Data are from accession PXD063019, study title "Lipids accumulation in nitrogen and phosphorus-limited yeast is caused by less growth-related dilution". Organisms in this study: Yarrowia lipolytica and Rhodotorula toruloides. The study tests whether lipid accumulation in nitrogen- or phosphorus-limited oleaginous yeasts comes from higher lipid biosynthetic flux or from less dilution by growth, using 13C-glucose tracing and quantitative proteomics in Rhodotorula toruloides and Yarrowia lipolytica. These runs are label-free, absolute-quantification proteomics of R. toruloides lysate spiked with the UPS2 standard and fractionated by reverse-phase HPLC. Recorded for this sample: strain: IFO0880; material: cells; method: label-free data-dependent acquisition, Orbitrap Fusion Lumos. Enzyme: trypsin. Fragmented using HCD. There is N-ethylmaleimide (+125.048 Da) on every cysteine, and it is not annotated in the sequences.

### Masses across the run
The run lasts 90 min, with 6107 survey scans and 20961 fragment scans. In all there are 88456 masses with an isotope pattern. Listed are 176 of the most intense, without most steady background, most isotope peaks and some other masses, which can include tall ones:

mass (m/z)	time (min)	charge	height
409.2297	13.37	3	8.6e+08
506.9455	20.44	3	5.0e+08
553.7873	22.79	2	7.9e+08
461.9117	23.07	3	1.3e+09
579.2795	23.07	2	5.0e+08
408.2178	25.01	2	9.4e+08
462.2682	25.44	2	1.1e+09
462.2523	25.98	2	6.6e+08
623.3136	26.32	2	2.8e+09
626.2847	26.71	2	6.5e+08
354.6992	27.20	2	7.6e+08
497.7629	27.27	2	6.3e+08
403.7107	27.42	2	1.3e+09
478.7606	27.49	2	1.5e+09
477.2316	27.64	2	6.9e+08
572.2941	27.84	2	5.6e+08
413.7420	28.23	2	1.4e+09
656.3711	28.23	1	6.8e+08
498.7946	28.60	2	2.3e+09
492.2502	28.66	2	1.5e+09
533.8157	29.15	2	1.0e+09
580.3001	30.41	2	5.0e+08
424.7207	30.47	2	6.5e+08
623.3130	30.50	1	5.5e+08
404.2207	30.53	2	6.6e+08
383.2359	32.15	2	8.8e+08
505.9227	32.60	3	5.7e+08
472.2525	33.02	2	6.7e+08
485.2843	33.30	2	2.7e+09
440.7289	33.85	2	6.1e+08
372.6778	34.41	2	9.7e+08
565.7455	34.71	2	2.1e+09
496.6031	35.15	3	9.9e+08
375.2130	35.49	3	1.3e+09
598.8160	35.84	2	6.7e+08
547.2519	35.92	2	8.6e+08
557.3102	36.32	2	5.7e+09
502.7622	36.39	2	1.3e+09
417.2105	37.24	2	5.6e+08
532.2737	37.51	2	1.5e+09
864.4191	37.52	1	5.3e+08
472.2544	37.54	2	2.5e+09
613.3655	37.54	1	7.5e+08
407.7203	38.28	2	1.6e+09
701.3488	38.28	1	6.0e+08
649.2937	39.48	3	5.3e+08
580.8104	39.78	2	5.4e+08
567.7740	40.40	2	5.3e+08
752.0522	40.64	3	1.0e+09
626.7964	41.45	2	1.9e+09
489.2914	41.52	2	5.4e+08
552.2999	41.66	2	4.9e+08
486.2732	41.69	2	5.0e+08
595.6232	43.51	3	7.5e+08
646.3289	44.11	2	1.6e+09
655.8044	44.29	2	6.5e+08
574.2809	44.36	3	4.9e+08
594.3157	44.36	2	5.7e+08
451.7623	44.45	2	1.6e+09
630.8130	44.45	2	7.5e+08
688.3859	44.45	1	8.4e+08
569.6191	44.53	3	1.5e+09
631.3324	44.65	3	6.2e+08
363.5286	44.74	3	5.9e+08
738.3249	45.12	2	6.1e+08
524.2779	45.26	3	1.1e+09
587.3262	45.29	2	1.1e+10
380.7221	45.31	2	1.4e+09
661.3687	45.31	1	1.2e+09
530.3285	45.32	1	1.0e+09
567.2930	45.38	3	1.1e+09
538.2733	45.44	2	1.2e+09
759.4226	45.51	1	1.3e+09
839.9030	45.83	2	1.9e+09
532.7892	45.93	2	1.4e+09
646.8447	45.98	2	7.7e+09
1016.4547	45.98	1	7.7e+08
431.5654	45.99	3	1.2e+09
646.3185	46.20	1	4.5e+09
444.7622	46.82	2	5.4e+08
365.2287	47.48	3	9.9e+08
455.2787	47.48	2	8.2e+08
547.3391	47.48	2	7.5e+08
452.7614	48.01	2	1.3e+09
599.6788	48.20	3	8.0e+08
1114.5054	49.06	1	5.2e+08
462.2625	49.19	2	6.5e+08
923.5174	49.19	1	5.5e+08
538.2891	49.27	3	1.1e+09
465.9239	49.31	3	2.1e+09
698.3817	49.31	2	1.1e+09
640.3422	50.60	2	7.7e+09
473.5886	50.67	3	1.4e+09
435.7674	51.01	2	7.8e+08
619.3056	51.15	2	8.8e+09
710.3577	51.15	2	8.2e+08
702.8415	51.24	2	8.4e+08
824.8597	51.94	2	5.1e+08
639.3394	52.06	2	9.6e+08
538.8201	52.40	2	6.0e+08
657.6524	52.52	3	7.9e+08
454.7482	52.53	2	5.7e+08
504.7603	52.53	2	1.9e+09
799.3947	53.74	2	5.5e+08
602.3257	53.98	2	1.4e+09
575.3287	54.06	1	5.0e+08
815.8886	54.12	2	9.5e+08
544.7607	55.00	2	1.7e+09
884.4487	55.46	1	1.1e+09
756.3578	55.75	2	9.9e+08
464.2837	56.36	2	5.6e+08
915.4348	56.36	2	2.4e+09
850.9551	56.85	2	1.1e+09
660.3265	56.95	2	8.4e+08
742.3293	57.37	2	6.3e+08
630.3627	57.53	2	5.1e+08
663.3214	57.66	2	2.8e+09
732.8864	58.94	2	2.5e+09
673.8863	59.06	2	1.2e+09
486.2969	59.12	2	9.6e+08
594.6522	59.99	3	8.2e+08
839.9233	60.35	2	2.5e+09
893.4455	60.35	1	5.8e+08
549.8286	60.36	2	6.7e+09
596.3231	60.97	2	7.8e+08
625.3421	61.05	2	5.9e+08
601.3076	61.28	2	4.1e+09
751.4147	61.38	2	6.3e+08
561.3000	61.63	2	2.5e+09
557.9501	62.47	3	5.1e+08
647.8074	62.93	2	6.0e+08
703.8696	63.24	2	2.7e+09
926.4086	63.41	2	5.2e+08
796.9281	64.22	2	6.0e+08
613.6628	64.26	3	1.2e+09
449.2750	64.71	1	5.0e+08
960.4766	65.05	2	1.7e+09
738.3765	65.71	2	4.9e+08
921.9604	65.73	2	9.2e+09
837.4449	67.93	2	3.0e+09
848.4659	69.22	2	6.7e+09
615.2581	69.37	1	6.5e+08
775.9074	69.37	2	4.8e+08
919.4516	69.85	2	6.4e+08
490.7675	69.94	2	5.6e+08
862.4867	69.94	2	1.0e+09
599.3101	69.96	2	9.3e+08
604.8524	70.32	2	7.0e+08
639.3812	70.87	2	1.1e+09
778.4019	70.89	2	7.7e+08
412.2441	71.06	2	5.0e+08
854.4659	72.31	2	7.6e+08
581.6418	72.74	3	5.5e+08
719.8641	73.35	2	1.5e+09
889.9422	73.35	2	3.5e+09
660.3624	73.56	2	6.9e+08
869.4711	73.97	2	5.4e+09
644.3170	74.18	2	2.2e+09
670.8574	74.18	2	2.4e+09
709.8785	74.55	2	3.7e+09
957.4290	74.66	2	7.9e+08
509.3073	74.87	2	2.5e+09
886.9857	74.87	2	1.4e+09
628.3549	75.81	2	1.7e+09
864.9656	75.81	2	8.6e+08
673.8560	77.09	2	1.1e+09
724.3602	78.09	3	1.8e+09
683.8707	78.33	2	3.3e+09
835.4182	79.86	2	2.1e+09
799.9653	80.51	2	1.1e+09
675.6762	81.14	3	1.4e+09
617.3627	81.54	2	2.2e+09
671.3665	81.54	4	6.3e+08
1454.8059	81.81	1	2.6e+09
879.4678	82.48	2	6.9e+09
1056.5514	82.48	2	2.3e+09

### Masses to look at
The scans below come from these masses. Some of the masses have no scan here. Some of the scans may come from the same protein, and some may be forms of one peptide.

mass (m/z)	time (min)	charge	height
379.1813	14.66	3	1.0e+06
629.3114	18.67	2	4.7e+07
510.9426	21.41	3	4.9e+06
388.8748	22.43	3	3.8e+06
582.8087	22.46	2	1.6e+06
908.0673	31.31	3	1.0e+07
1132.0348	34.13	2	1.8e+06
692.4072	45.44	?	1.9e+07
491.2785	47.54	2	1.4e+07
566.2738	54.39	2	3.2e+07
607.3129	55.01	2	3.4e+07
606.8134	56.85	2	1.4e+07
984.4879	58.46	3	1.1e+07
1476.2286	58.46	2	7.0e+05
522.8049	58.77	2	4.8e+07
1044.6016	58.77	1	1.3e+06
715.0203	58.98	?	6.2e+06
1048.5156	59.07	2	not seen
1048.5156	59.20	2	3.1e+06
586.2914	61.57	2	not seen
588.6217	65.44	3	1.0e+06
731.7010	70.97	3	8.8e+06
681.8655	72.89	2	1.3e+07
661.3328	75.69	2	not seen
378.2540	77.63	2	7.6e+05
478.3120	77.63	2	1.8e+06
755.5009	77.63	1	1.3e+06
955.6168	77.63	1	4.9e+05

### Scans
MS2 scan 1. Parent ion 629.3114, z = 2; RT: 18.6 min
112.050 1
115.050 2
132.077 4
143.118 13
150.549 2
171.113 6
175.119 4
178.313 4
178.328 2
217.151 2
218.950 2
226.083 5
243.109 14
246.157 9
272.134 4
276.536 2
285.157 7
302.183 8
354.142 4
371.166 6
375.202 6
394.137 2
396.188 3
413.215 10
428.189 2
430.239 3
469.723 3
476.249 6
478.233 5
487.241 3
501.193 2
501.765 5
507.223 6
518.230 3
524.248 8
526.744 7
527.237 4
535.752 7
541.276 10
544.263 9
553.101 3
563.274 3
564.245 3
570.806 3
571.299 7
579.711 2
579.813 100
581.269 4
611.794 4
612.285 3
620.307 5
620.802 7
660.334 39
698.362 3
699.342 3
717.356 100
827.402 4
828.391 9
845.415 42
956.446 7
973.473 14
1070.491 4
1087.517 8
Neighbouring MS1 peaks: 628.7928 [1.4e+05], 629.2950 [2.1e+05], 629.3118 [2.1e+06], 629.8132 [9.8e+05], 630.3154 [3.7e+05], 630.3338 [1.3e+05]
Candidates, best first:
- GLNQQGPSTEAR	99%
Source protein: Vacuolar transporter chaperone complex subunit 4 (FGENESH: predicted gene_3.231, A0A0K3C875)
Assigned peaks:
y1 +R	175.119
y2 +A	246.157
y3 +E	375.202
y4 +T	476.249
y6 +PS	660.334
y7 +G	717.356
y8 +Q	845.415
y9 +Q	973.473
y9++	487.241
y10 +N	1087.517
y10++	544.263
b2 +GL	171.113
b3 +N	285.157
b4 +Q	413.215
b5 +Q	541.276
y7-H2O	699.342
y8-H2O	827.402
y8-NH3	828.391
y9-NH3	956.446
y9-H2O++	478.233
y10-NH3	1070.491
y10-NH3++	535.752
b4-NH3	396.188
b5-NH3	524.248
b6-NH3	581.269
a2	143.118
p-H2O++	620.307
p-NH3++	620.802
internal NQ	243.109
internal NQQ	371.166
internal NQQG	428.189

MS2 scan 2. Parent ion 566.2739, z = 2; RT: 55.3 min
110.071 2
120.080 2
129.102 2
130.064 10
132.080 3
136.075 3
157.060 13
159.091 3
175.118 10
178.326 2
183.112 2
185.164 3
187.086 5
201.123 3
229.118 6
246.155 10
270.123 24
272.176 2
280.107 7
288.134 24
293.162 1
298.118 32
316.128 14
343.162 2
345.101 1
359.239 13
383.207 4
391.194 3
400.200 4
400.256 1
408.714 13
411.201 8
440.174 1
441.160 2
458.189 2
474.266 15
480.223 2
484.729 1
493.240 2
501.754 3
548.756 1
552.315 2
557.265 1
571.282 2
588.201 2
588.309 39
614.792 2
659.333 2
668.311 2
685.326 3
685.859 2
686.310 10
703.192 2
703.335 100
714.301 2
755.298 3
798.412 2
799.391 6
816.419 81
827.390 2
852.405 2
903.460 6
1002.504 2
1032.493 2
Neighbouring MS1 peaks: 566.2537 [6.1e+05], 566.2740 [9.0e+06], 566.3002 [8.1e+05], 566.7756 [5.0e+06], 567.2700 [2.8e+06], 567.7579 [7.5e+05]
Candidates, best first:
- EWLDNDLAR	99%
Source protein: RHTO0S16e00584g1_1 (RHTO0S_16e00584g, A0A061BM21)
Assigned peaks:
y1 +R	175.118
y2 +A	246.155
y3 +L	359.239
y4 +D	474.266
y5 +N	588.309
y6 +D	703.335
y7 +L	816.419
y7++	408.714
y8 +W	1002.504
y8++	501.754
b2 +EW	316.128
y5-NH3	571.282
y6-H2O	685.326
y6-NH3	686.310
y7-H2O	798.412
y7-NH3	799.391
y7-NH3++	400.200
y8-NH3++	493.240
b2-H2O	298.118
b3-H2O	411.201
b6-H2O	755.298
a2	288.134
p-H2O++	557.265
internal LD-CO	201.123
internal LD	229.118
internal LDN	343.162
internal DND	345.101
internal LDND	458.189
imm. W	159.091

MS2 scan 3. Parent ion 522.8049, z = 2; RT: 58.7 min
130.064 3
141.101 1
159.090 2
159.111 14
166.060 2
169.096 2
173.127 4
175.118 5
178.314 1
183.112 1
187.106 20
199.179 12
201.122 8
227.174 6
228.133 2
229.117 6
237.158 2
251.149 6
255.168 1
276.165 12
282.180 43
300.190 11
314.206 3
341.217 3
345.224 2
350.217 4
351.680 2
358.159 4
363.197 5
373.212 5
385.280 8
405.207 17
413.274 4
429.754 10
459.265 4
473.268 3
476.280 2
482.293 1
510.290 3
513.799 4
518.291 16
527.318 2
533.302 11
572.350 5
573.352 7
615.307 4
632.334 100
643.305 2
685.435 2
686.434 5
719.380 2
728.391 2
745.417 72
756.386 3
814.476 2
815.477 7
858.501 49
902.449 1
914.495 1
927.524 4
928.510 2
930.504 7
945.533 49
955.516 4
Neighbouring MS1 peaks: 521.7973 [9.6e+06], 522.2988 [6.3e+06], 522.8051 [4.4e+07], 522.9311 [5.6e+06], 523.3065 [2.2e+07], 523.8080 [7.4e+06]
Candidates, best first:
- VSLINLETR	99%
Source protein: 3' exoribonuclease family, domain 1-domain containing protein (FGENESH: predicted gene_13.273, A0A0K3CPF4)
Assigned peaks:
y1 +R	175.118
y2 +T	276.165
y3 +E	405.207
y4 +L	518.291
y5 +N	632.334
y6 +I	745.417
y6++	373.212
y7 +L	858.501
y7++	429.754
y8 +S	945.533
y8++	473.268
b2 +VS	187.106
b3 +L	300.190
b4 +I	413.274
b5 +N	527.318
y5-NH3	615.307
y6-NH3	728.391
y8-H2O	927.524
y8-NH3	928.510
b2-H2O	169.096
b3-H2O	282.180
b5-NH3	510.290
a2	159.111
a4	385.280
p-H2O++	513.799
internal SL-CO	173.127
internal SL-H2O	183.112
internal LI-CO	199.179
internal SL	201.122
internal LI	227.174
internal IN	228.133
internal SLI	314.206
internal LIN	341.217
Likely also present: LDELLNGIR, charge 2, m/z 521.80; its peaks: b2 229.117, y3 345.224, b3 358.159, y4 459.265, y5 572.350, y6 685.435, y7 814.476

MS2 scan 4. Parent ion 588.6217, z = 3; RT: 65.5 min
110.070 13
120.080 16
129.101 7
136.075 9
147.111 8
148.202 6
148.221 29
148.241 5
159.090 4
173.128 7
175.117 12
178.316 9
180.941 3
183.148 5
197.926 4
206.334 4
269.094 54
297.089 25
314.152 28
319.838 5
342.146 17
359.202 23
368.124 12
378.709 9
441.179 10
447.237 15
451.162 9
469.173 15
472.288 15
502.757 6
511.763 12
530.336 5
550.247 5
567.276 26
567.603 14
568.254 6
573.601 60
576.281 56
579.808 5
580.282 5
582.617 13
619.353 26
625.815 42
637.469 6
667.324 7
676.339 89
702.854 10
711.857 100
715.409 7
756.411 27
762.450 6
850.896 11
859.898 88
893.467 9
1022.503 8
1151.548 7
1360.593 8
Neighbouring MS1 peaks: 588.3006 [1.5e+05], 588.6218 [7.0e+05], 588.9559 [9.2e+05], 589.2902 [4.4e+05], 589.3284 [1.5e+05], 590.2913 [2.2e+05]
Candidates, best first:
- CLATVEEHHFLPSR	99%
Source protein: RHTO0S16e00584g1_1 (RHTO0S_16e00584g, A0A061BM21)
Assigned peaks:
y1 +R	175.117
y3 +PS	359.202
y4 +L	472.288
y5 +F	619.353
y6 +H	756.411
y6++	378.709
y7 +H	893.467
y7++	447.237
y8 +E	1022.503
y8++	511.763
y9 +E	1151.548
y9++	576.281
y10++ +V	625.815
y11++ +T	676.339
y12++ +A	711.857
b2 +CL	342.146
y8-H2O++	502.757
y9-H2O++	567.276
y11-H2O++	667.324
y12-H2O++	702.854
a2	314.152
p-H2O+++	582.617
imm. H	110.070
imm. F	120.080

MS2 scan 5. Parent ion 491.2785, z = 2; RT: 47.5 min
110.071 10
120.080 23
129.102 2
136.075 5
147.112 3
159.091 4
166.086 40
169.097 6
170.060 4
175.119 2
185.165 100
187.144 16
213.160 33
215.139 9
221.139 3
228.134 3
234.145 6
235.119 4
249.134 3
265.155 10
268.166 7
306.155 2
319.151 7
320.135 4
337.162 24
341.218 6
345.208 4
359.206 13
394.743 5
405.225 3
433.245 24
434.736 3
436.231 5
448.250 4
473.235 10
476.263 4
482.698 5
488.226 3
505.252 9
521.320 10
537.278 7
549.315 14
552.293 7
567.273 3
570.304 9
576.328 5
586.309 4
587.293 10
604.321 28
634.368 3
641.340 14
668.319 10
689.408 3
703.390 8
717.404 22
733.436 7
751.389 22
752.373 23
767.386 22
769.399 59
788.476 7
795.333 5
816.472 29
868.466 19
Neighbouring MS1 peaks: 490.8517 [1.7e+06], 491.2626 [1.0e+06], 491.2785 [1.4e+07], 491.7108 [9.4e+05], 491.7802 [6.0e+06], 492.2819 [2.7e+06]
Candidates, best first:
- LVQAHPAVF	99%
Source protein: Peroxisomal ATPase PEX6 (AAT19DRAFT_10571, A0A2S9ZZ64)
Assigned peaks:
y1 +F	166.086
y2 +V	265.155
y4 +PA	433.245
y5 +H	570.304
y6 +A	641.340
y7 +Q	769.399
y8 +V	868.466
y8++	434.736
b2 +LV	213.160
b3 +Q	341.218
b5 +AH	549.315
b7 +PA	717.404
b7++	359.206
b8 +V	816.472
y7-NH3	752.373
a2	185.165
a5	521.320
a7	689.408
a8	788.476
internal PA	169.097
internal VQ	228.134
internal HP	235.119
internal PAV	268.166
internal AHP	306.155
internal QAH	337.162
internal HPAV	405.225
internal VQAH	436.231
imm. H	110.071
imm. F	120.080

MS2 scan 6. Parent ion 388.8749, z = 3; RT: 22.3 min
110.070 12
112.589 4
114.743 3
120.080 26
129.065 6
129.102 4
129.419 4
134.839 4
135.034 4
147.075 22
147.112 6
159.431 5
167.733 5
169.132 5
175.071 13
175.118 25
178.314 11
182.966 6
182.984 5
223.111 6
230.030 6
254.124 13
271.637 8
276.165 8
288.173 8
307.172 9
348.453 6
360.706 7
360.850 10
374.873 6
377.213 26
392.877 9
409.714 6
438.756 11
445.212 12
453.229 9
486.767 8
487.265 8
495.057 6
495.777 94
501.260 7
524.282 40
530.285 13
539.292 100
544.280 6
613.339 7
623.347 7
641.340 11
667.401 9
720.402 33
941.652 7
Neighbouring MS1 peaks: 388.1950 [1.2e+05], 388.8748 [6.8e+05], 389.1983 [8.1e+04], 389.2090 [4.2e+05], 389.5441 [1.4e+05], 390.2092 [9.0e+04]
Candidates, best first:
- SSNRPVFTTR	99%
Source protein: FGENESH: predicted gene_10.166 protein (FGENESH: predicted gene_10.166, A0A0K3CKJ8)
Assigned peaks:
y1 +R	175.118
y2 +T	276.165
y3 +T	377.213
y4 +F	524.282
y5 +V	623.347
y6 +P	720.402
y6++	360.706
y7++ +R	438.756
y8++ +N	495.777
y9++ +S	539.292
b2 +SS	175.071
b4 +NR	445.212
b4++	223.111
b5++ +P	271.637
b6 +V	641.340
y8-H2O++	486.767
y8-NH3++	487.265
y9-H2O++	530.285
a2	147.075
a6	613.339
imm. F	120.080

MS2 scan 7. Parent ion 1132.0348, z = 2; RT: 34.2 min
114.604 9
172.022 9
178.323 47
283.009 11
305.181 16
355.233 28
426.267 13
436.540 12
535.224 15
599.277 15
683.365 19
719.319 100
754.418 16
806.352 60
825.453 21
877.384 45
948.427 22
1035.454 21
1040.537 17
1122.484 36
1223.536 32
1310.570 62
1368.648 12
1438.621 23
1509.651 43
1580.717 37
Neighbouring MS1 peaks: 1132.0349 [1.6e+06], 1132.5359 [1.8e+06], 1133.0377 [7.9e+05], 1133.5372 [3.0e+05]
Candidates, best first:
- IIQAQEAAQSTSSAASPSDDTGK	99%
Source protein: FGENESH: predicted gene_10.68 protein (FGENESH: predicted gene_10.68, A0A0K3CLR0)
Assigned peaks:
y3 +TGK	305.181
y7	719.319
y8 +S	806.352
y9 +A	877.384
y10 +A	948.427
y11 +S	1035.454
y12 +S	1122.484
y13 +T	1223.536
y14 +S	1310.570
y15 +Q	1438.621
y16 +A	1509.651
y17 +A	1580.717
b3 +IIQ	355.233
b4 +A	426.267
b6 +QE	683.365
b7 +A	754.418
b8 +A	825.453
b10 +QS	1040.537

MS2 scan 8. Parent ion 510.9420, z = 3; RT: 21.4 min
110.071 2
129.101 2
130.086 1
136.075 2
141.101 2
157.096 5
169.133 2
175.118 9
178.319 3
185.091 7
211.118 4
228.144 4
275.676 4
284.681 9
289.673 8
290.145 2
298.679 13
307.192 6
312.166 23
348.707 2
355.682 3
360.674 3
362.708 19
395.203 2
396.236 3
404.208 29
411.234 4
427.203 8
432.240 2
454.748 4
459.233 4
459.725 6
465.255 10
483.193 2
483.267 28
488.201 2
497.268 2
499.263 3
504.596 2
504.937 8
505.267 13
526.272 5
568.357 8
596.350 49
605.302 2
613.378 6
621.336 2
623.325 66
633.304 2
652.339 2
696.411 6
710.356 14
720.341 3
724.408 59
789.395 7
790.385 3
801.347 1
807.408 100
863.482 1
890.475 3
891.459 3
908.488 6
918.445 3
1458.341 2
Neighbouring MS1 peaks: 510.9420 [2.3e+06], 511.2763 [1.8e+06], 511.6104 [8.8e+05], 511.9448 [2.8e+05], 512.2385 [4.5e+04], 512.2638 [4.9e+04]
Candidates, best first:
- ARPASLQPSPVHDR	99%
Source protein: FGENESH: predicted gene_10.166 protein (FGENESH: predicted gene_10.166, A0A0K3CKJ8)
Assigned peaks:
y1 +R	175.118
y2 +D	290.145
y3 +H	427.203
y4 +V	526.272
y5 +P	623.325
y5++	312.166
y6 +S	710.356
y6++	355.682
y7 +P	807.408
y7++	404.208
y12++	652.339
b2 +AR	228.144
b4 +PA	396.236
b5 +S	483.267
b6 +L	596.350
b6++	298.679
b7 +Q	724.408
b7++	362.708
b8++ +P	411.234
b9 +S	908.488
b9++	454.748
b12++ +PVH	621.336
y7-H2O	789.395
y7-NH3	790.385
y7-H2O++	395.203
y8-NH3	918.445
y8-H2O++	459.233
y8-NH3++	459.725
b2-NH3	211.118
b5-H2O	465.255
b6-H2O++	289.673
b9-H2O	890.475
b9-NH3	891.459
a6	568.357
a7	696.411
p-H2O+++	504.937
p-NH3+++	505.267
internal PS-CO	157.096
internal PS	185.091
internal PASLQ	497.268
imm. H	110.071

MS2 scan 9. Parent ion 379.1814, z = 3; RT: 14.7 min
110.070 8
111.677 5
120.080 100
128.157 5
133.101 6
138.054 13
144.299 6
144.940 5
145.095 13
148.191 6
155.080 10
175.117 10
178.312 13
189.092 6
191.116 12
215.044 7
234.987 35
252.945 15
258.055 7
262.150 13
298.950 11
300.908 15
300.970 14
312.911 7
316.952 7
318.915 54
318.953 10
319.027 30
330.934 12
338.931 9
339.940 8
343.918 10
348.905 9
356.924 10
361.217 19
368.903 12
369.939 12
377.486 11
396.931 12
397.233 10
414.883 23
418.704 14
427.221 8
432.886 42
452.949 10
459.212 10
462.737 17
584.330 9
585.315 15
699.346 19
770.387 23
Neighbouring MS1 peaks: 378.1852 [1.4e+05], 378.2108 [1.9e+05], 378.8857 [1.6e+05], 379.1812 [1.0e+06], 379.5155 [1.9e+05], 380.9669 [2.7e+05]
Candidates, best first:
- FAM[+15.9949]ANSHVSR	99%
Source protein: mannan endo-1,4-beta-mannosidase (FGENESH: predicted gene_7.227, A0A0K3CLA4)
Assigned peaks:
y1 +R	175.117
y2 +S	262.150
y3 +V	361.217
y5 +SH	585.315
y6 +N	699.346
y7 +A	770.387
y8++ +M[+15.9949]	459.212
a2	191.116
imm. H	110.070
imm. F	120.080

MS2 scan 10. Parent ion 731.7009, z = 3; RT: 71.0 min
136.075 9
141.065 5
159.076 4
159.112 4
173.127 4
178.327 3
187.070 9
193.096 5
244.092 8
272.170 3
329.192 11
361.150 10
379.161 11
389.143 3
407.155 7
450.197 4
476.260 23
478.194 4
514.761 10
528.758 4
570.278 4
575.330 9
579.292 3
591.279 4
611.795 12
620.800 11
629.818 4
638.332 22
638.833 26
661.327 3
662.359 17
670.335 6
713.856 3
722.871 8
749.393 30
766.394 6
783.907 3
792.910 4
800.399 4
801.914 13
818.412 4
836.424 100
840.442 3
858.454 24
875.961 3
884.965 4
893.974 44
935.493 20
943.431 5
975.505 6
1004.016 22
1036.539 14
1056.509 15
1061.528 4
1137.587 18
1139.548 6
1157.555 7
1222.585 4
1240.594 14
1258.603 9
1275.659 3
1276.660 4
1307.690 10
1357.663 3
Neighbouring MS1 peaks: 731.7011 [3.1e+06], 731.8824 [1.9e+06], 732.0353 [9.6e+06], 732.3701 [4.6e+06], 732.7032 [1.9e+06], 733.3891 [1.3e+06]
Candidates, best first:
- ADGYALASHGLTTVSSSVFGPR	99%
Source protein: 3' exoribonuclease family, domain 1-domain containing protein (FGENESH: predicted gene_13.273, A0A0K3CPF4)
Assigned peaks:
y2 +PR	272.170
y3 +G	329.192
y4 +F	476.260
y5 +V	575.330
y6 +S	662.359
y7 +S	749.393
y8 +S	836.424
y9 +V	935.493
y10 +T	1036.539
y11 +T	1137.587
y13 +GL	1307.690
y15++ +SH	766.394
y16++ +A	801.914
y17++ +L	858.454
y18++ +A	893.974
y19++ +Y	975.505
y20++ +G	1004.016
y21++ +D	1061.528
b2 +AD	187.070
b3 +G	244.092
b4 +Y	407.155
b5 +A	478.194
b6 +L	591.279
b10	943.431
b11 +L	1056.509
b11++	528.758
b12 +T	1157.555
b13 +T	1258.603
b14 +V	1357.663
y8-H2O	818.412
y16-H2O++	792.910
y18-H2O++	884.965
b4-H2O	389.143
b12-H2O	1139.548
b12-H2O++	570.278
b13-H2O	1240.594
b13-H2O++	620.800
b14-H2O++	670.335
b15-H2O++	713.856
a2	159.076
a4	379.161
a5	450.197
imm. Y	136.075

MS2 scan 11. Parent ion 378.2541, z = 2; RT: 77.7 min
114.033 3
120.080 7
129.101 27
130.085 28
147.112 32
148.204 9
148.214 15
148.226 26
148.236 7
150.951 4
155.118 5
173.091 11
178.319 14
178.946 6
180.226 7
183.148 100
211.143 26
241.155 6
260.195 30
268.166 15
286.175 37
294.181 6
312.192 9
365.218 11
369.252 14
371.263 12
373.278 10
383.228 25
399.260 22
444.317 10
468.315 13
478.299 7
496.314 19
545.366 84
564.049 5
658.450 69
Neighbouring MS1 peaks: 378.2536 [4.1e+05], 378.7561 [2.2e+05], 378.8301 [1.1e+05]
Candidates, best first:
- PLTALLK	99%
Source protein: Peroxisomal ATPase PEX6 (AAT19DRAFT_10571, A0A2S9ZZ64)
Assigned peaks:
y1 +K	147.112
y2 +L	260.195
y3 +L	373.278
y4 +A	444.317
y5 +T	545.366
y6 +L	658.450
b2 +PL	211.143
b3 +T	312.192
b4 +A	383.228
b5 +L	496.314
y1-H2O	129.101
y1-NH3	130.085
b3-H2O	294.181
b4-H2O	365.218
b5-H2O	478.299
a2	183.148
a5	468.315
p-H2O++	369.252
internal TA	173.091
internal LTA-H2O	268.166
internal LTA	286.175
internal LTAL	399.260

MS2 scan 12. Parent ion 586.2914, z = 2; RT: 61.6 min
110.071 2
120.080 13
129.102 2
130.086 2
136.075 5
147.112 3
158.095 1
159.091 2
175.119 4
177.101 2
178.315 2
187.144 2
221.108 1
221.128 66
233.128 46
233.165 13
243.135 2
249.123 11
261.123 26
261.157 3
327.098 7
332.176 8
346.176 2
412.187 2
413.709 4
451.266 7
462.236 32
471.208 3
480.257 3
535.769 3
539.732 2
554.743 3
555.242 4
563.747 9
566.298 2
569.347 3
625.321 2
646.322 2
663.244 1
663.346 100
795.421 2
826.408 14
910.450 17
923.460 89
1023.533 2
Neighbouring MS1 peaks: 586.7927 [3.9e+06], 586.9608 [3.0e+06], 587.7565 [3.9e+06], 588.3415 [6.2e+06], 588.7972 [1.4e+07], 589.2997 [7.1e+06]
Candidates, best first:
- TFPYPDYIR	99%
Source protein: BY PROTMAP: gi|342320871|gb|EGU12809.1| SCF E3 ubiquitin ligase complex F-box protein grrA [Rhodotorula glutinis ATCC 204091] (FGENESH: predicted gene_5.144, A0A0K3CCV1)
Assigned peaks:
y1 +R	175.119
y3 +YI	451.266
y4 +D	566.298
y5 +P	663.346
y5++	332.176
y6 +Y	826.408
y6++	413.709
y7 +P	923.460
y7++	462.236
y8++ +F	535.769
b2 +TF	249.123
b3 +P	346.176
y1-NH3	158.095
y5-NH3	646.322
a2	221.128
internal PY-CO	233.128
internal PY	261.123
imm. F	120.080
imm. Y	136.075

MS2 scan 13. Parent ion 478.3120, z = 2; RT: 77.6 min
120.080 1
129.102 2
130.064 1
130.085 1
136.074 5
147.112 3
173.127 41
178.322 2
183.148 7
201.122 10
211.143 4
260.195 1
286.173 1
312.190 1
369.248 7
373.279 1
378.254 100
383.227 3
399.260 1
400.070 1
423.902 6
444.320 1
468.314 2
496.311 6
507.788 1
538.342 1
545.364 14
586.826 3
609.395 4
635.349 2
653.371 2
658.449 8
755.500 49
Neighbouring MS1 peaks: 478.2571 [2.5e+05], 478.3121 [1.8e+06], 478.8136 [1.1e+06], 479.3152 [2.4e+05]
Compared with scan 11, the neutral mass is about 200.12 Da heavier. The two peak together, so the shorter may have broken off the longer in the ion source. Shared peaks include that scan's y1, y2, y3, y4, y5 and y6.
Candidates, best first:
- SLPLTALLK	99%
Source protein: Peroxisomal ATPase PEX6 (AAT19DRAFT_10571, A0A2S9ZZ64)
Assigned peaks:
y1 +K	147.112
y2 +L	260.195
y3 +L	373.279
y4 +A	444.320
y5 +T	545.364
y6 +L	658.449
y7 +P	755.500
y7++	378.254
b2 +SL	201.122
y1-H2O	129.102
y1-NH3	130.085
y7-H2O++	369.248
a2	173.127
internal LP-CO	183.148
internal LP	211.143
internal LTA	286.173
internal PLT	312.190
internal PLTA	383.227
internal LTAL	399.260
internal PLTAL	496.311
internal PLTALL	609.395

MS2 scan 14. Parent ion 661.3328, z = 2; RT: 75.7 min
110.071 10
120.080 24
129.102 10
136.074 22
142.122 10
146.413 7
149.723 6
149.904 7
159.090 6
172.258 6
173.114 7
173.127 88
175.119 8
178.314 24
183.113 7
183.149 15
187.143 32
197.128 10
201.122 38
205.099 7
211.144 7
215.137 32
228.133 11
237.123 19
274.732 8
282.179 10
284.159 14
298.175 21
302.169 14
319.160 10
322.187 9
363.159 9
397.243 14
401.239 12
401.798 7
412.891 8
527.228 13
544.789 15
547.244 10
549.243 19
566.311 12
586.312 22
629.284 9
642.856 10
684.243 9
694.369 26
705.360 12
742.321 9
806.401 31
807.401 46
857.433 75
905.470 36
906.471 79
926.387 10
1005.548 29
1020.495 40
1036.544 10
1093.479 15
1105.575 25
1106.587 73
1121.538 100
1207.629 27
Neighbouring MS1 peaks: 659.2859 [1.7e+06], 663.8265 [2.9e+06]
Candidates, best first:
- SITYYQMIFR	99%
Source protein: FGENESH: predicted gene_10.68 protein (FGENESH: predicted gene_10.68, A0A0K3CLR0)
Assigned peaks:
y1 +R	175.119
y2 +F	322.187
y4 +MI	566.311
y5 +Q	694.369
y6 +Y	857.433
y7 +Y	1020.495
y8 +T	1121.538
b2 +SI	201.122
b3 +T	302.169
b2-H2O	183.113
b3-H2O	284.159
a2	173.127
imm. F	120.080
imm. Y	136.074

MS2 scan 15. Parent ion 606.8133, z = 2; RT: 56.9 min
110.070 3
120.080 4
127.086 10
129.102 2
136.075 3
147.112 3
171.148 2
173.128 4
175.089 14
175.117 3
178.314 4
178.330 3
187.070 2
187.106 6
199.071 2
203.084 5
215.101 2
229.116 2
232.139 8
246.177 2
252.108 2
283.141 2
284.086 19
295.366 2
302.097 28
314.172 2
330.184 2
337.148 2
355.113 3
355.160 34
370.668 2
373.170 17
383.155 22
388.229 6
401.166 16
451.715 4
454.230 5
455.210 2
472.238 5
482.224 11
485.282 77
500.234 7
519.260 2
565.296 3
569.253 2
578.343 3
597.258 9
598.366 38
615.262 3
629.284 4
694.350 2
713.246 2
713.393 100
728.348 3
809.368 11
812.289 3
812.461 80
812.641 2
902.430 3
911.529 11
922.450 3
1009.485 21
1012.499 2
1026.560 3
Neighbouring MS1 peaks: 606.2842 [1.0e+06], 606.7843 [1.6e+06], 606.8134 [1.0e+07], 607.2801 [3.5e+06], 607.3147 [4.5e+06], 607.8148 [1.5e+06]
Candidates, best first:
- EGDVVDLPGVGR	99%
Source protein: Peroxisomal ATPase PEX6 (AAT19DRAFT_10571, A0A2S9ZZ64)
Assigned peaks:
y1 +R	175.117
y2 +G	232.139
y4 +GV	388.229
y5 +P	485.282
y6 +L	598.366
y7 +D	713.393
y8 +V	812.461
y9 +V	911.529
y10 +D	1026.560
b2 +EG	187.070
b3 +D	302.097
b4 +V	401.166
b5 +V	500.234
b6 +D	615.262
b7 +L	728.348
b3-H2O	284.086
b4-H2O	383.155
b5-H2O	482.224
a4	373.170
a5	472.238
internal DV-CO	187.106
internal DV	215.101
internal DL	229.116
internal DVV	314.172

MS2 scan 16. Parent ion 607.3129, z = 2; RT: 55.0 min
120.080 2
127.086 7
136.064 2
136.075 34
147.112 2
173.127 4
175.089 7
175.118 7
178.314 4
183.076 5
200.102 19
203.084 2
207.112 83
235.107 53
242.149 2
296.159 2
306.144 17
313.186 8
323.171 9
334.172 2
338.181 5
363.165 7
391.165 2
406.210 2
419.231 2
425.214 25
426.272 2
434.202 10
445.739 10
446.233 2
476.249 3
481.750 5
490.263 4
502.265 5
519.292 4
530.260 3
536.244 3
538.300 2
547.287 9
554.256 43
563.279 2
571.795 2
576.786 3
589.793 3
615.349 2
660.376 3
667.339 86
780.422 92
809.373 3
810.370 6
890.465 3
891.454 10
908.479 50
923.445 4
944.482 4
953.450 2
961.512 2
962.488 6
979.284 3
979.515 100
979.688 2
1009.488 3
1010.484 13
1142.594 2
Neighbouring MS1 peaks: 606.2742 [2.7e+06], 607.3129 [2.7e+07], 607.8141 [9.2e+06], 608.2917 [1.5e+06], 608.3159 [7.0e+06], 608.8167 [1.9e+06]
Candidates, best first:
- AYAQLLESYR	99%
Source protein: RHTO0S16e00584g1_1 (RHTO0S_16e00584g, A0A061BM21)
Assigned peaks:
y1 +R	175.118
y2 +Y	338.181
y3 +S	425.214
y4 +E	554.256
y5 +L	667.339
y5++	334.172
y6 +L	780.422
y7 +Q	908.479
y8 +A	979.515
y8++	490.263
y9++ +Y	571.795
b2 +AY	235.107
b3 +A	306.144
b4 +Q	434.202
b5 +L	547.287
b6 +L	660.376
y4-H2O	536.244
y7-H2O	890.465
y7-NH3	891.454
y7-H2O++	445.739
y7-NH3++	446.233
y8-H2O	961.512
y8-NH3	962.488
y8-NH3++	481.750
y9-NH3++	563.279
b5-NH3	530.260
a2	207.112
a4	406.210
a5	519.292
internal AQ	200.102
internal QL	242.149
internal AQL	313.186
internal YAQ	363.165
internal AQLL	426.272
internal YAQL	476.249
imm. Y	136.075

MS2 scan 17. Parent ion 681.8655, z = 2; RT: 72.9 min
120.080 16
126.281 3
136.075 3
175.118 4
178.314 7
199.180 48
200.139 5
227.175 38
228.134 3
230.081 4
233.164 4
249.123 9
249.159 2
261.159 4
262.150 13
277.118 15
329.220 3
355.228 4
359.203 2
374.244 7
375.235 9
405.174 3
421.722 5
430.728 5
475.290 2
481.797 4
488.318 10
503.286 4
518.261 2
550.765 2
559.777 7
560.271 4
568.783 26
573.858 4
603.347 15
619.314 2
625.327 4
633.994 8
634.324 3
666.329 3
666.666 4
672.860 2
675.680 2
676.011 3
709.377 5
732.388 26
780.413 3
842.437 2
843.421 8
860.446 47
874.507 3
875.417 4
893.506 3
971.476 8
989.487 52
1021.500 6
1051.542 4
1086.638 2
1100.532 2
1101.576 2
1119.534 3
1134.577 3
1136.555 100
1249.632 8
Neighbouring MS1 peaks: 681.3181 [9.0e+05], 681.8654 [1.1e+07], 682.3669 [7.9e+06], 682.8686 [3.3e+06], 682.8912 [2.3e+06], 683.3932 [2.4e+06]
Candidates, best first:
- LLFEQEDLLSR	99%
Source protein: FGENESH: predicted gene_10.68 protein (FGENESH: predicted gene_10.68, A0A0K3CLR0)
Assigned peaks:
y1 +R	175.118
y2 +S	262.150
y3 +L	375.235
y4 +L	488.318
y5 +D	603.347
y6 +E	732.388
y7 +Q	860.446
y7++	430.728
y8 +E	989.487
y9 +F	1136.555
y9++	568.783
y10 +L	1249.632
y10++	625.327
b2 +LL	227.175
b3 +F	374.244
b4 +E	503.286
b7 +QED	875.417
b9 +LL	1101.576
y7-H2O	842.437
y7-NH3	843.421
y7-H2O++	421.722
y9-NH3	1119.534
y9-H2O++	559.777
y9-NH3++	560.271
b8-NH3	971.476
a2	199.180
a4	475.290
p-H2O++	672.860
internal LF-CO	233.164
internal FE-CO	249.123
internal LF	261.159
internal FE	277.118
internal FEQ	405.174
internal LFEQ	518.261
imm. F	120.080

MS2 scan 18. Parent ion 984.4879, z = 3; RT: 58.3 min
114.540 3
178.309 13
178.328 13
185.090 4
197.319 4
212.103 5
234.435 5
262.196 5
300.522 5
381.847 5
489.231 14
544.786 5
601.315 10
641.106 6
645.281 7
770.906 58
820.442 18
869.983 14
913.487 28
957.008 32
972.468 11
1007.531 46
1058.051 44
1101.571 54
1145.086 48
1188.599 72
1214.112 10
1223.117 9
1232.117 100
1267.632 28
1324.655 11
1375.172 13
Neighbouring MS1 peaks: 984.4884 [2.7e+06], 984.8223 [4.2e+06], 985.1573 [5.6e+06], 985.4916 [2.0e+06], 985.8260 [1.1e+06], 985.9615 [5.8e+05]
Candidates, best first:
- TTTNASSSSTTSSVVPELLPRPSSSTSNR	99%
Source protein: CUE domain-containing protein (FGENESH: predicted gene_7.246, A0A0K3CHN6)
Assigned peaks:
y11++	601.315
y14++ +PEL	770.906
y15++ +V	820.442
y16++ +V	869.983
y17++ +S	913.487
y18++ +S	957.008
y19++ +T	1007.531
y20++ +T	1058.051
y21++ +S	1101.571
y22++ +S	1145.086
y23++ +S	1188.599
y24++ +S	1232.117
y25++ +A	1267.632
y26++ +N	1324.655
y27++ +T	1375.172
b5	489.231
y24-H2O++	1223.117
b2-H2O	185.090
b7-H2O	645.281

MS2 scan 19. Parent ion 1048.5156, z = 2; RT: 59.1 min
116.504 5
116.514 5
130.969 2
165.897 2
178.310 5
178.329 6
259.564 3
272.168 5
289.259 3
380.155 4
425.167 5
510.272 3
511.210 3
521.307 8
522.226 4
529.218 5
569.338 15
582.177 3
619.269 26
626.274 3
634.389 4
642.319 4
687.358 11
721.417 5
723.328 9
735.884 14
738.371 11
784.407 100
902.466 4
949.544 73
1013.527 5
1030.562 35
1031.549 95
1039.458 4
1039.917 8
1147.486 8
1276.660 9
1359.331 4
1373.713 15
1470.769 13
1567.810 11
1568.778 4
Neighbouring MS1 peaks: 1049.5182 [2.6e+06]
Candidates, best first:
- AGVGEDPPPPDDPPSVPSLPR	90%
Source protein: FGENESH: predicted gene_10.68 protein (FGENESH: predicted gene_10.68, A0A0K3CLR0)
Assigned peaks:
y2 +PR	272.168
y5 +PSL	569.338
y9	949.544
y12 +PDD	1276.660
y13 +P	1373.713
y13++	687.358
y14 +P	1470.769
y14++	735.884
y15 +P	1567.810
y15++	784.407
b6	529.218
b7 +P	626.274
b8 +P	723.328
b12	1147.486
b6-H2O	511.210
internal PPDD	425.167
internal PPPPDD	619.269

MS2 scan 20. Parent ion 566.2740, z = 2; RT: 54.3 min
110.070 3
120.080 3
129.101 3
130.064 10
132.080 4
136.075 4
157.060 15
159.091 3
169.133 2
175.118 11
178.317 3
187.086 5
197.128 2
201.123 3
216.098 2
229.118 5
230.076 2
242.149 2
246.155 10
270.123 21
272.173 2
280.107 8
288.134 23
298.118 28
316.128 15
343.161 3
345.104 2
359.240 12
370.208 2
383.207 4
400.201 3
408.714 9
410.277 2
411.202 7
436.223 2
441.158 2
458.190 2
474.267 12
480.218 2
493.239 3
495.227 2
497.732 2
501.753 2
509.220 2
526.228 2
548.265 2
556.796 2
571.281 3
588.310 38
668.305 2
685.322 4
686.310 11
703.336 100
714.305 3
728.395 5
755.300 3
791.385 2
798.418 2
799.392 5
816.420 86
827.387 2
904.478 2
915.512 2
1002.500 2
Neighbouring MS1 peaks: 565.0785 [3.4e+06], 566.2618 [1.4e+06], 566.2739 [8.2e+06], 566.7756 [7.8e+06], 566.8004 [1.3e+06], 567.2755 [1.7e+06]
The same precursor as scan 2. Shared peaks include scan 2's y3, y4, y5, y6, y7, y7++, y8 and y8++.
Candidates, best first:
- EWLDNDLAR	99%
Source protein: RHTO0S16e00584g1_1 (RHTO0S_16e00584g, A0A061BM21)
Assigned peaks:
y1 +R	175.118
y2 +A	246.155
y3 +L	359.240
y4 +D	474.267
y5 +N	588.310
y6 +D	703.336
y7 +L	816.420
y7++	408.714
y8 +W	1002.500
y8++	501.753
b2 +EW	316.128
y5-NH3	571.281
y6-H2O	685.322
y6-NH3	686.310
y7-NH3	799.392
y7-NH3++	400.201
y8-NH3++	493.239
b2-H2O	298.118
b3-H2O	411.202
b4-H2O	526.228
b6-H2O	755.300
a2	288.134
internal LD-CO	201.123
internal LD	229.118
internal DN	230.076
internal LDN	343.161
internal DND	345.104
internal LDND	458.190
imm. W	159.091

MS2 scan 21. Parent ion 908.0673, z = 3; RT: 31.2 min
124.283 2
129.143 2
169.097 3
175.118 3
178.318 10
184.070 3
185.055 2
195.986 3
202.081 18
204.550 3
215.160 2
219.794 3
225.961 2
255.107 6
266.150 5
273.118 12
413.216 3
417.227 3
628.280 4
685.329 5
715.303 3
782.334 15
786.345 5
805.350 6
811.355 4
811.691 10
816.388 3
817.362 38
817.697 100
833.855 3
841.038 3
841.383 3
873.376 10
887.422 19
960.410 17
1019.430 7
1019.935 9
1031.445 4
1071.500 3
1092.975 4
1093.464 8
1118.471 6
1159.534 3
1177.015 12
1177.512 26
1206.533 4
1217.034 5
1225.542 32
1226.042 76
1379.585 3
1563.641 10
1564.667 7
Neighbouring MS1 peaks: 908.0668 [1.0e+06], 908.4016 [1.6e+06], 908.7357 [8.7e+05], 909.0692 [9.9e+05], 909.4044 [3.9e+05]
Candidates, best first:
- NSAPPAFGSTSAAPSSSSSASSASNSHDR	99%
Source protein: BY PROTMAP: gi|342320871|gb|EGU12809.1| SCF E3 ubiquitin ligase complex F-box protein grrA [Rhodotorula glutinis ATCC 204091] (FGENESH: predicted gene_5.144, A0A0K3CCV1)
Assigned peaks:
y1 +R	175.118
y5	628.280
y6 +S	715.303
y7 +A	786.345
y8 +S	873.376
y9 +S	960.410
y10 +A	1031.445
y11 +S	1118.471
y14 +SSS	1379.585
y16 +PS	1563.641
y16++	782.334
y22++	1019.430
y23++ +F	1092.975
y25++ +PA	1177.015
y26++ +P	1225.542
y26+++	817.362
y27+++ +A	841.038
b2 +NS	202.081
b3 +A	273.118
b7	685.329
b13	1159.534
b27++	1217.034
b2-H2O	184.070
b2-NH3	185.055
b3-H2O	255.107
internal APP	266.150
internal PPAF	413.216
y26+++ isotope	817.697
y22++ isotope	1019.935
y25++ isotope	1177.512
y26++ isotope	1226.042

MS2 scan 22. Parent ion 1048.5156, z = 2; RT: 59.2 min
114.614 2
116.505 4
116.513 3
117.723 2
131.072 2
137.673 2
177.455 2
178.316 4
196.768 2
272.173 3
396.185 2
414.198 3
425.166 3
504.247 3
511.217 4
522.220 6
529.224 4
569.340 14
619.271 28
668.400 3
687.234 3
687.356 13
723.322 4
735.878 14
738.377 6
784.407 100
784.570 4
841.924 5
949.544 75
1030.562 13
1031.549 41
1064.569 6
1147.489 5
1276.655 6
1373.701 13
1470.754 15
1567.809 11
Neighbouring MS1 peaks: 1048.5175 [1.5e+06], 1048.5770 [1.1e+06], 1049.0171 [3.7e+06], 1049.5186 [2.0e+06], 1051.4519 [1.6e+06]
The same precursor as scan 19 and at about the same time. Shared peaks include that scan's y9, y12, y13, y13++, y14, y14++, y15 and y15++.
Candidates, best first:
- AGVGEDPPPPDDPPSVPSLPR	99%
Source protein: FGENESH: predicted gene_10.68 protein (FGENESH: predicted gene_10.68, A0A0K3CLR0)
Assigned peaks:
y2 +PR	272.173
y5 +PSL	569.340
y9	949.544
y10 +D	1064.569
y12 +PD	1276.655
y13 +P	1373.701
y13++	687.356
y14 +P	1470.754
y14++	735.878
y15 +P	1567.809
y15++	784.407
y16++ +D	841.924
b5	414.198
b6 +D	529.224
b8 +PP	723.322
b12	1147.489
b5-H2O	396.185
b6-H2O	511.217
internal PPDD	425.166
internal PPPPD	504.247
internal PPPDD	522.220
internal PPPPDD	619.271

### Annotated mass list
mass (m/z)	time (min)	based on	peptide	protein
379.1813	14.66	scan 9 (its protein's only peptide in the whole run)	FAM[+15.9949]ANSHVSR	mannan endo-1,4-beta-mannosidase (A0A0K3CLA4) (rests on one peptide)
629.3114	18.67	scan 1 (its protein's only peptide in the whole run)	GLNQQGPSTEAR	Vacuolar transporter chaperone complex subunit 4 (A0A0K3C875) (rests on one peptide)
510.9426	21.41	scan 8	ARPASLQPSPVHDR	FGENESH: predicted gene_10.166 protein (A0A0K3CKJ8)
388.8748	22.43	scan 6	SSNRPVFTTR	FGENESH: predicted gene_10.166 protein (A0A0K3CKJ8)
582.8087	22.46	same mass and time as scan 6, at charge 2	SSNRPVFTTR	FGENESH: predicted gene_10.166 protein (A0A0K3CKJ8)
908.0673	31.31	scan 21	NSAPPAFGSTSAAPSSSSSASSASNSHDR	BY PROTMAP: gi|342320871|gb|EGU12809.1| SCF E3 ubiquitin ligase complex F-box protein grrA [Rhodotorula glutinis ATCC 204091] (A0A0K3CCV1)
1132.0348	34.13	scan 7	IIQAQEAAQSTSSAASPSDDTGK	FGENESH: predicted gene_10.68 protein (A0A0K3CLR0)
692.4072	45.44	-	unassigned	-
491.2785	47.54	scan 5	LVQAHPAVF	Peroxisomal ATPase PEX6 (A0A2S9ZZ64)
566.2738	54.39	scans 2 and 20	EWLDNDLAR	RHTO0S16e00584g1_1 (A0A061BM21)
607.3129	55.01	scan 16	AYAQLLESYR	RHTO0S16e00584g1_1 (A0A061BM21)
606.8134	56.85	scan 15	EGDVVDLPGVGR	Peroxisomal ATPase PEX6 (A0A2S9ZZ64)
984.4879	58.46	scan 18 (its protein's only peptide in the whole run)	TTTNASSSSTTSSVVPELLPRPSSSTSNR	CUE domain-containing protein (A0A0K3CHN6) (rests on one peptide)
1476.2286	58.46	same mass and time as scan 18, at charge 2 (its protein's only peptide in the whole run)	TTTNASSSSTTSSVVPELLPRPSSSTSNR	CUE domain-containing protein (A0A0K3CHN6) (rests on one peptide)
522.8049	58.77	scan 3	VSLINLETR	3' exoribonuclease family, domain 1-domain containing protein (A0A0K3CPF4)
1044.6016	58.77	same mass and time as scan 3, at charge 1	VSLINLETR	3' exoribonuclease family, domain 1-domain containing protein (A0A0K3CPF4)
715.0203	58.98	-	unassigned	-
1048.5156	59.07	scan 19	AGVGEDPPPPDDPPSVPSLPR	FGENESH: predicted gene_10.68 protein (A0A0K3CLR0)
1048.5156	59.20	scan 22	AGVGEDPPPPDDPPSVPSLPR	FGENESH: predicted gene_10.68 protein (A0A0K3CLR0)
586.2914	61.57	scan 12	TFPYPDYIR	BY PROTMAP: gi|342320871|gb|EGU12809.1| SCF E3 ubiquitin ligase complex F-box protein grrA [Rhodotorula glutinis ATCC 204091] (A0A0K3CCV1)
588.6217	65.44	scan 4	CLATVEEHHFLPSR	RHTO0S16e00584g1_1 (A0A061BM21)
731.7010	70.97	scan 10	ADGYALASHGLTTVSSSVFGPR	3' exoribonuclease family, domain 1-domain containing protein (A0A0K3CPF4)
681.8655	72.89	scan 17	LLFEQEDLLSR	FGENESH: predicted gene_10.68 protein (A0A0K3CLR0)
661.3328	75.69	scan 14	SITYYQMIFR	FGENESH: predicted gene_10.68 protein (A0A0K3CLR0)
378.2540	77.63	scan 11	PLTALLK	Peroxisomal ATPase PEX6 (A0A2S9ZZ64)
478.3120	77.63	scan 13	SLPLTALLK	Peroxisomal ATPase PEX6 (A0A2S9ZZ64)
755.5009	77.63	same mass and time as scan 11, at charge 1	PLTALLK	Peroxisomal ATPase PEX6 (A0A2S9ZZ64)
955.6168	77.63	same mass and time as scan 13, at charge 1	SLPLTALLK	Peroxisomal ATPase PEX6 (A0A2S9ZZ64)

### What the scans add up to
- Scans 2, 4, 16 and 20: 3 peptides of RHTO0S16e00584g1_1 (RHTO0S_16e00584g, A0A061BM21). These scans cover residues 279-292, 309-318 and 334-342 of its 394 residues.
- Scans 3 and 10: 2 peptides of 3' exoribonuclease family, domain 1-domain containing protein (FGENESH: predicted gene_13.273, A0A0K3CPF4). These scans cover residues 52-73 and 275-283 of its 346 residues.
- Scans 5, 11, 13 and 15: 4 peptides of Peroxisomal ATPase PEX6 (AAT19DRAFT_10571, A0A2S9ZZ64). These scans cover residues 94-102, 165-176 and 599-607 of its 1243 residues.
- Scans 6 and 8: 2 peptides of FGENESH: predicted gene_10.166 protein (FGENESH: predicted gene_10.166, A0A0K3CKJ8). These scans cover residues 1010-1019 and 1295-1308 of its 1371 residues.
- Scans 7, 14, 17, 19 and 22: 4 peptides of FGENESH: predicted gene_10.68 protein (FGENESH: predicted gene_10.68, A0A0K3CLR0). These scans cover residues 596-606, 748-757, 1016-1038 and 1200-1220 of its 1880 residues.
- Scans 12 and 21: 2 peptides of BY PROTMAP: gi|342320871|gb|EGU12809.1| SCF E3 ubiquitin ligase complex F-box protein grrA [Rhodotorula glutinis ATCC 204091] (FGENESH: predicted gene_5.144, A0A0K3CCV1). These scans cover residues 175-183 and 846-874 of its 959 residues.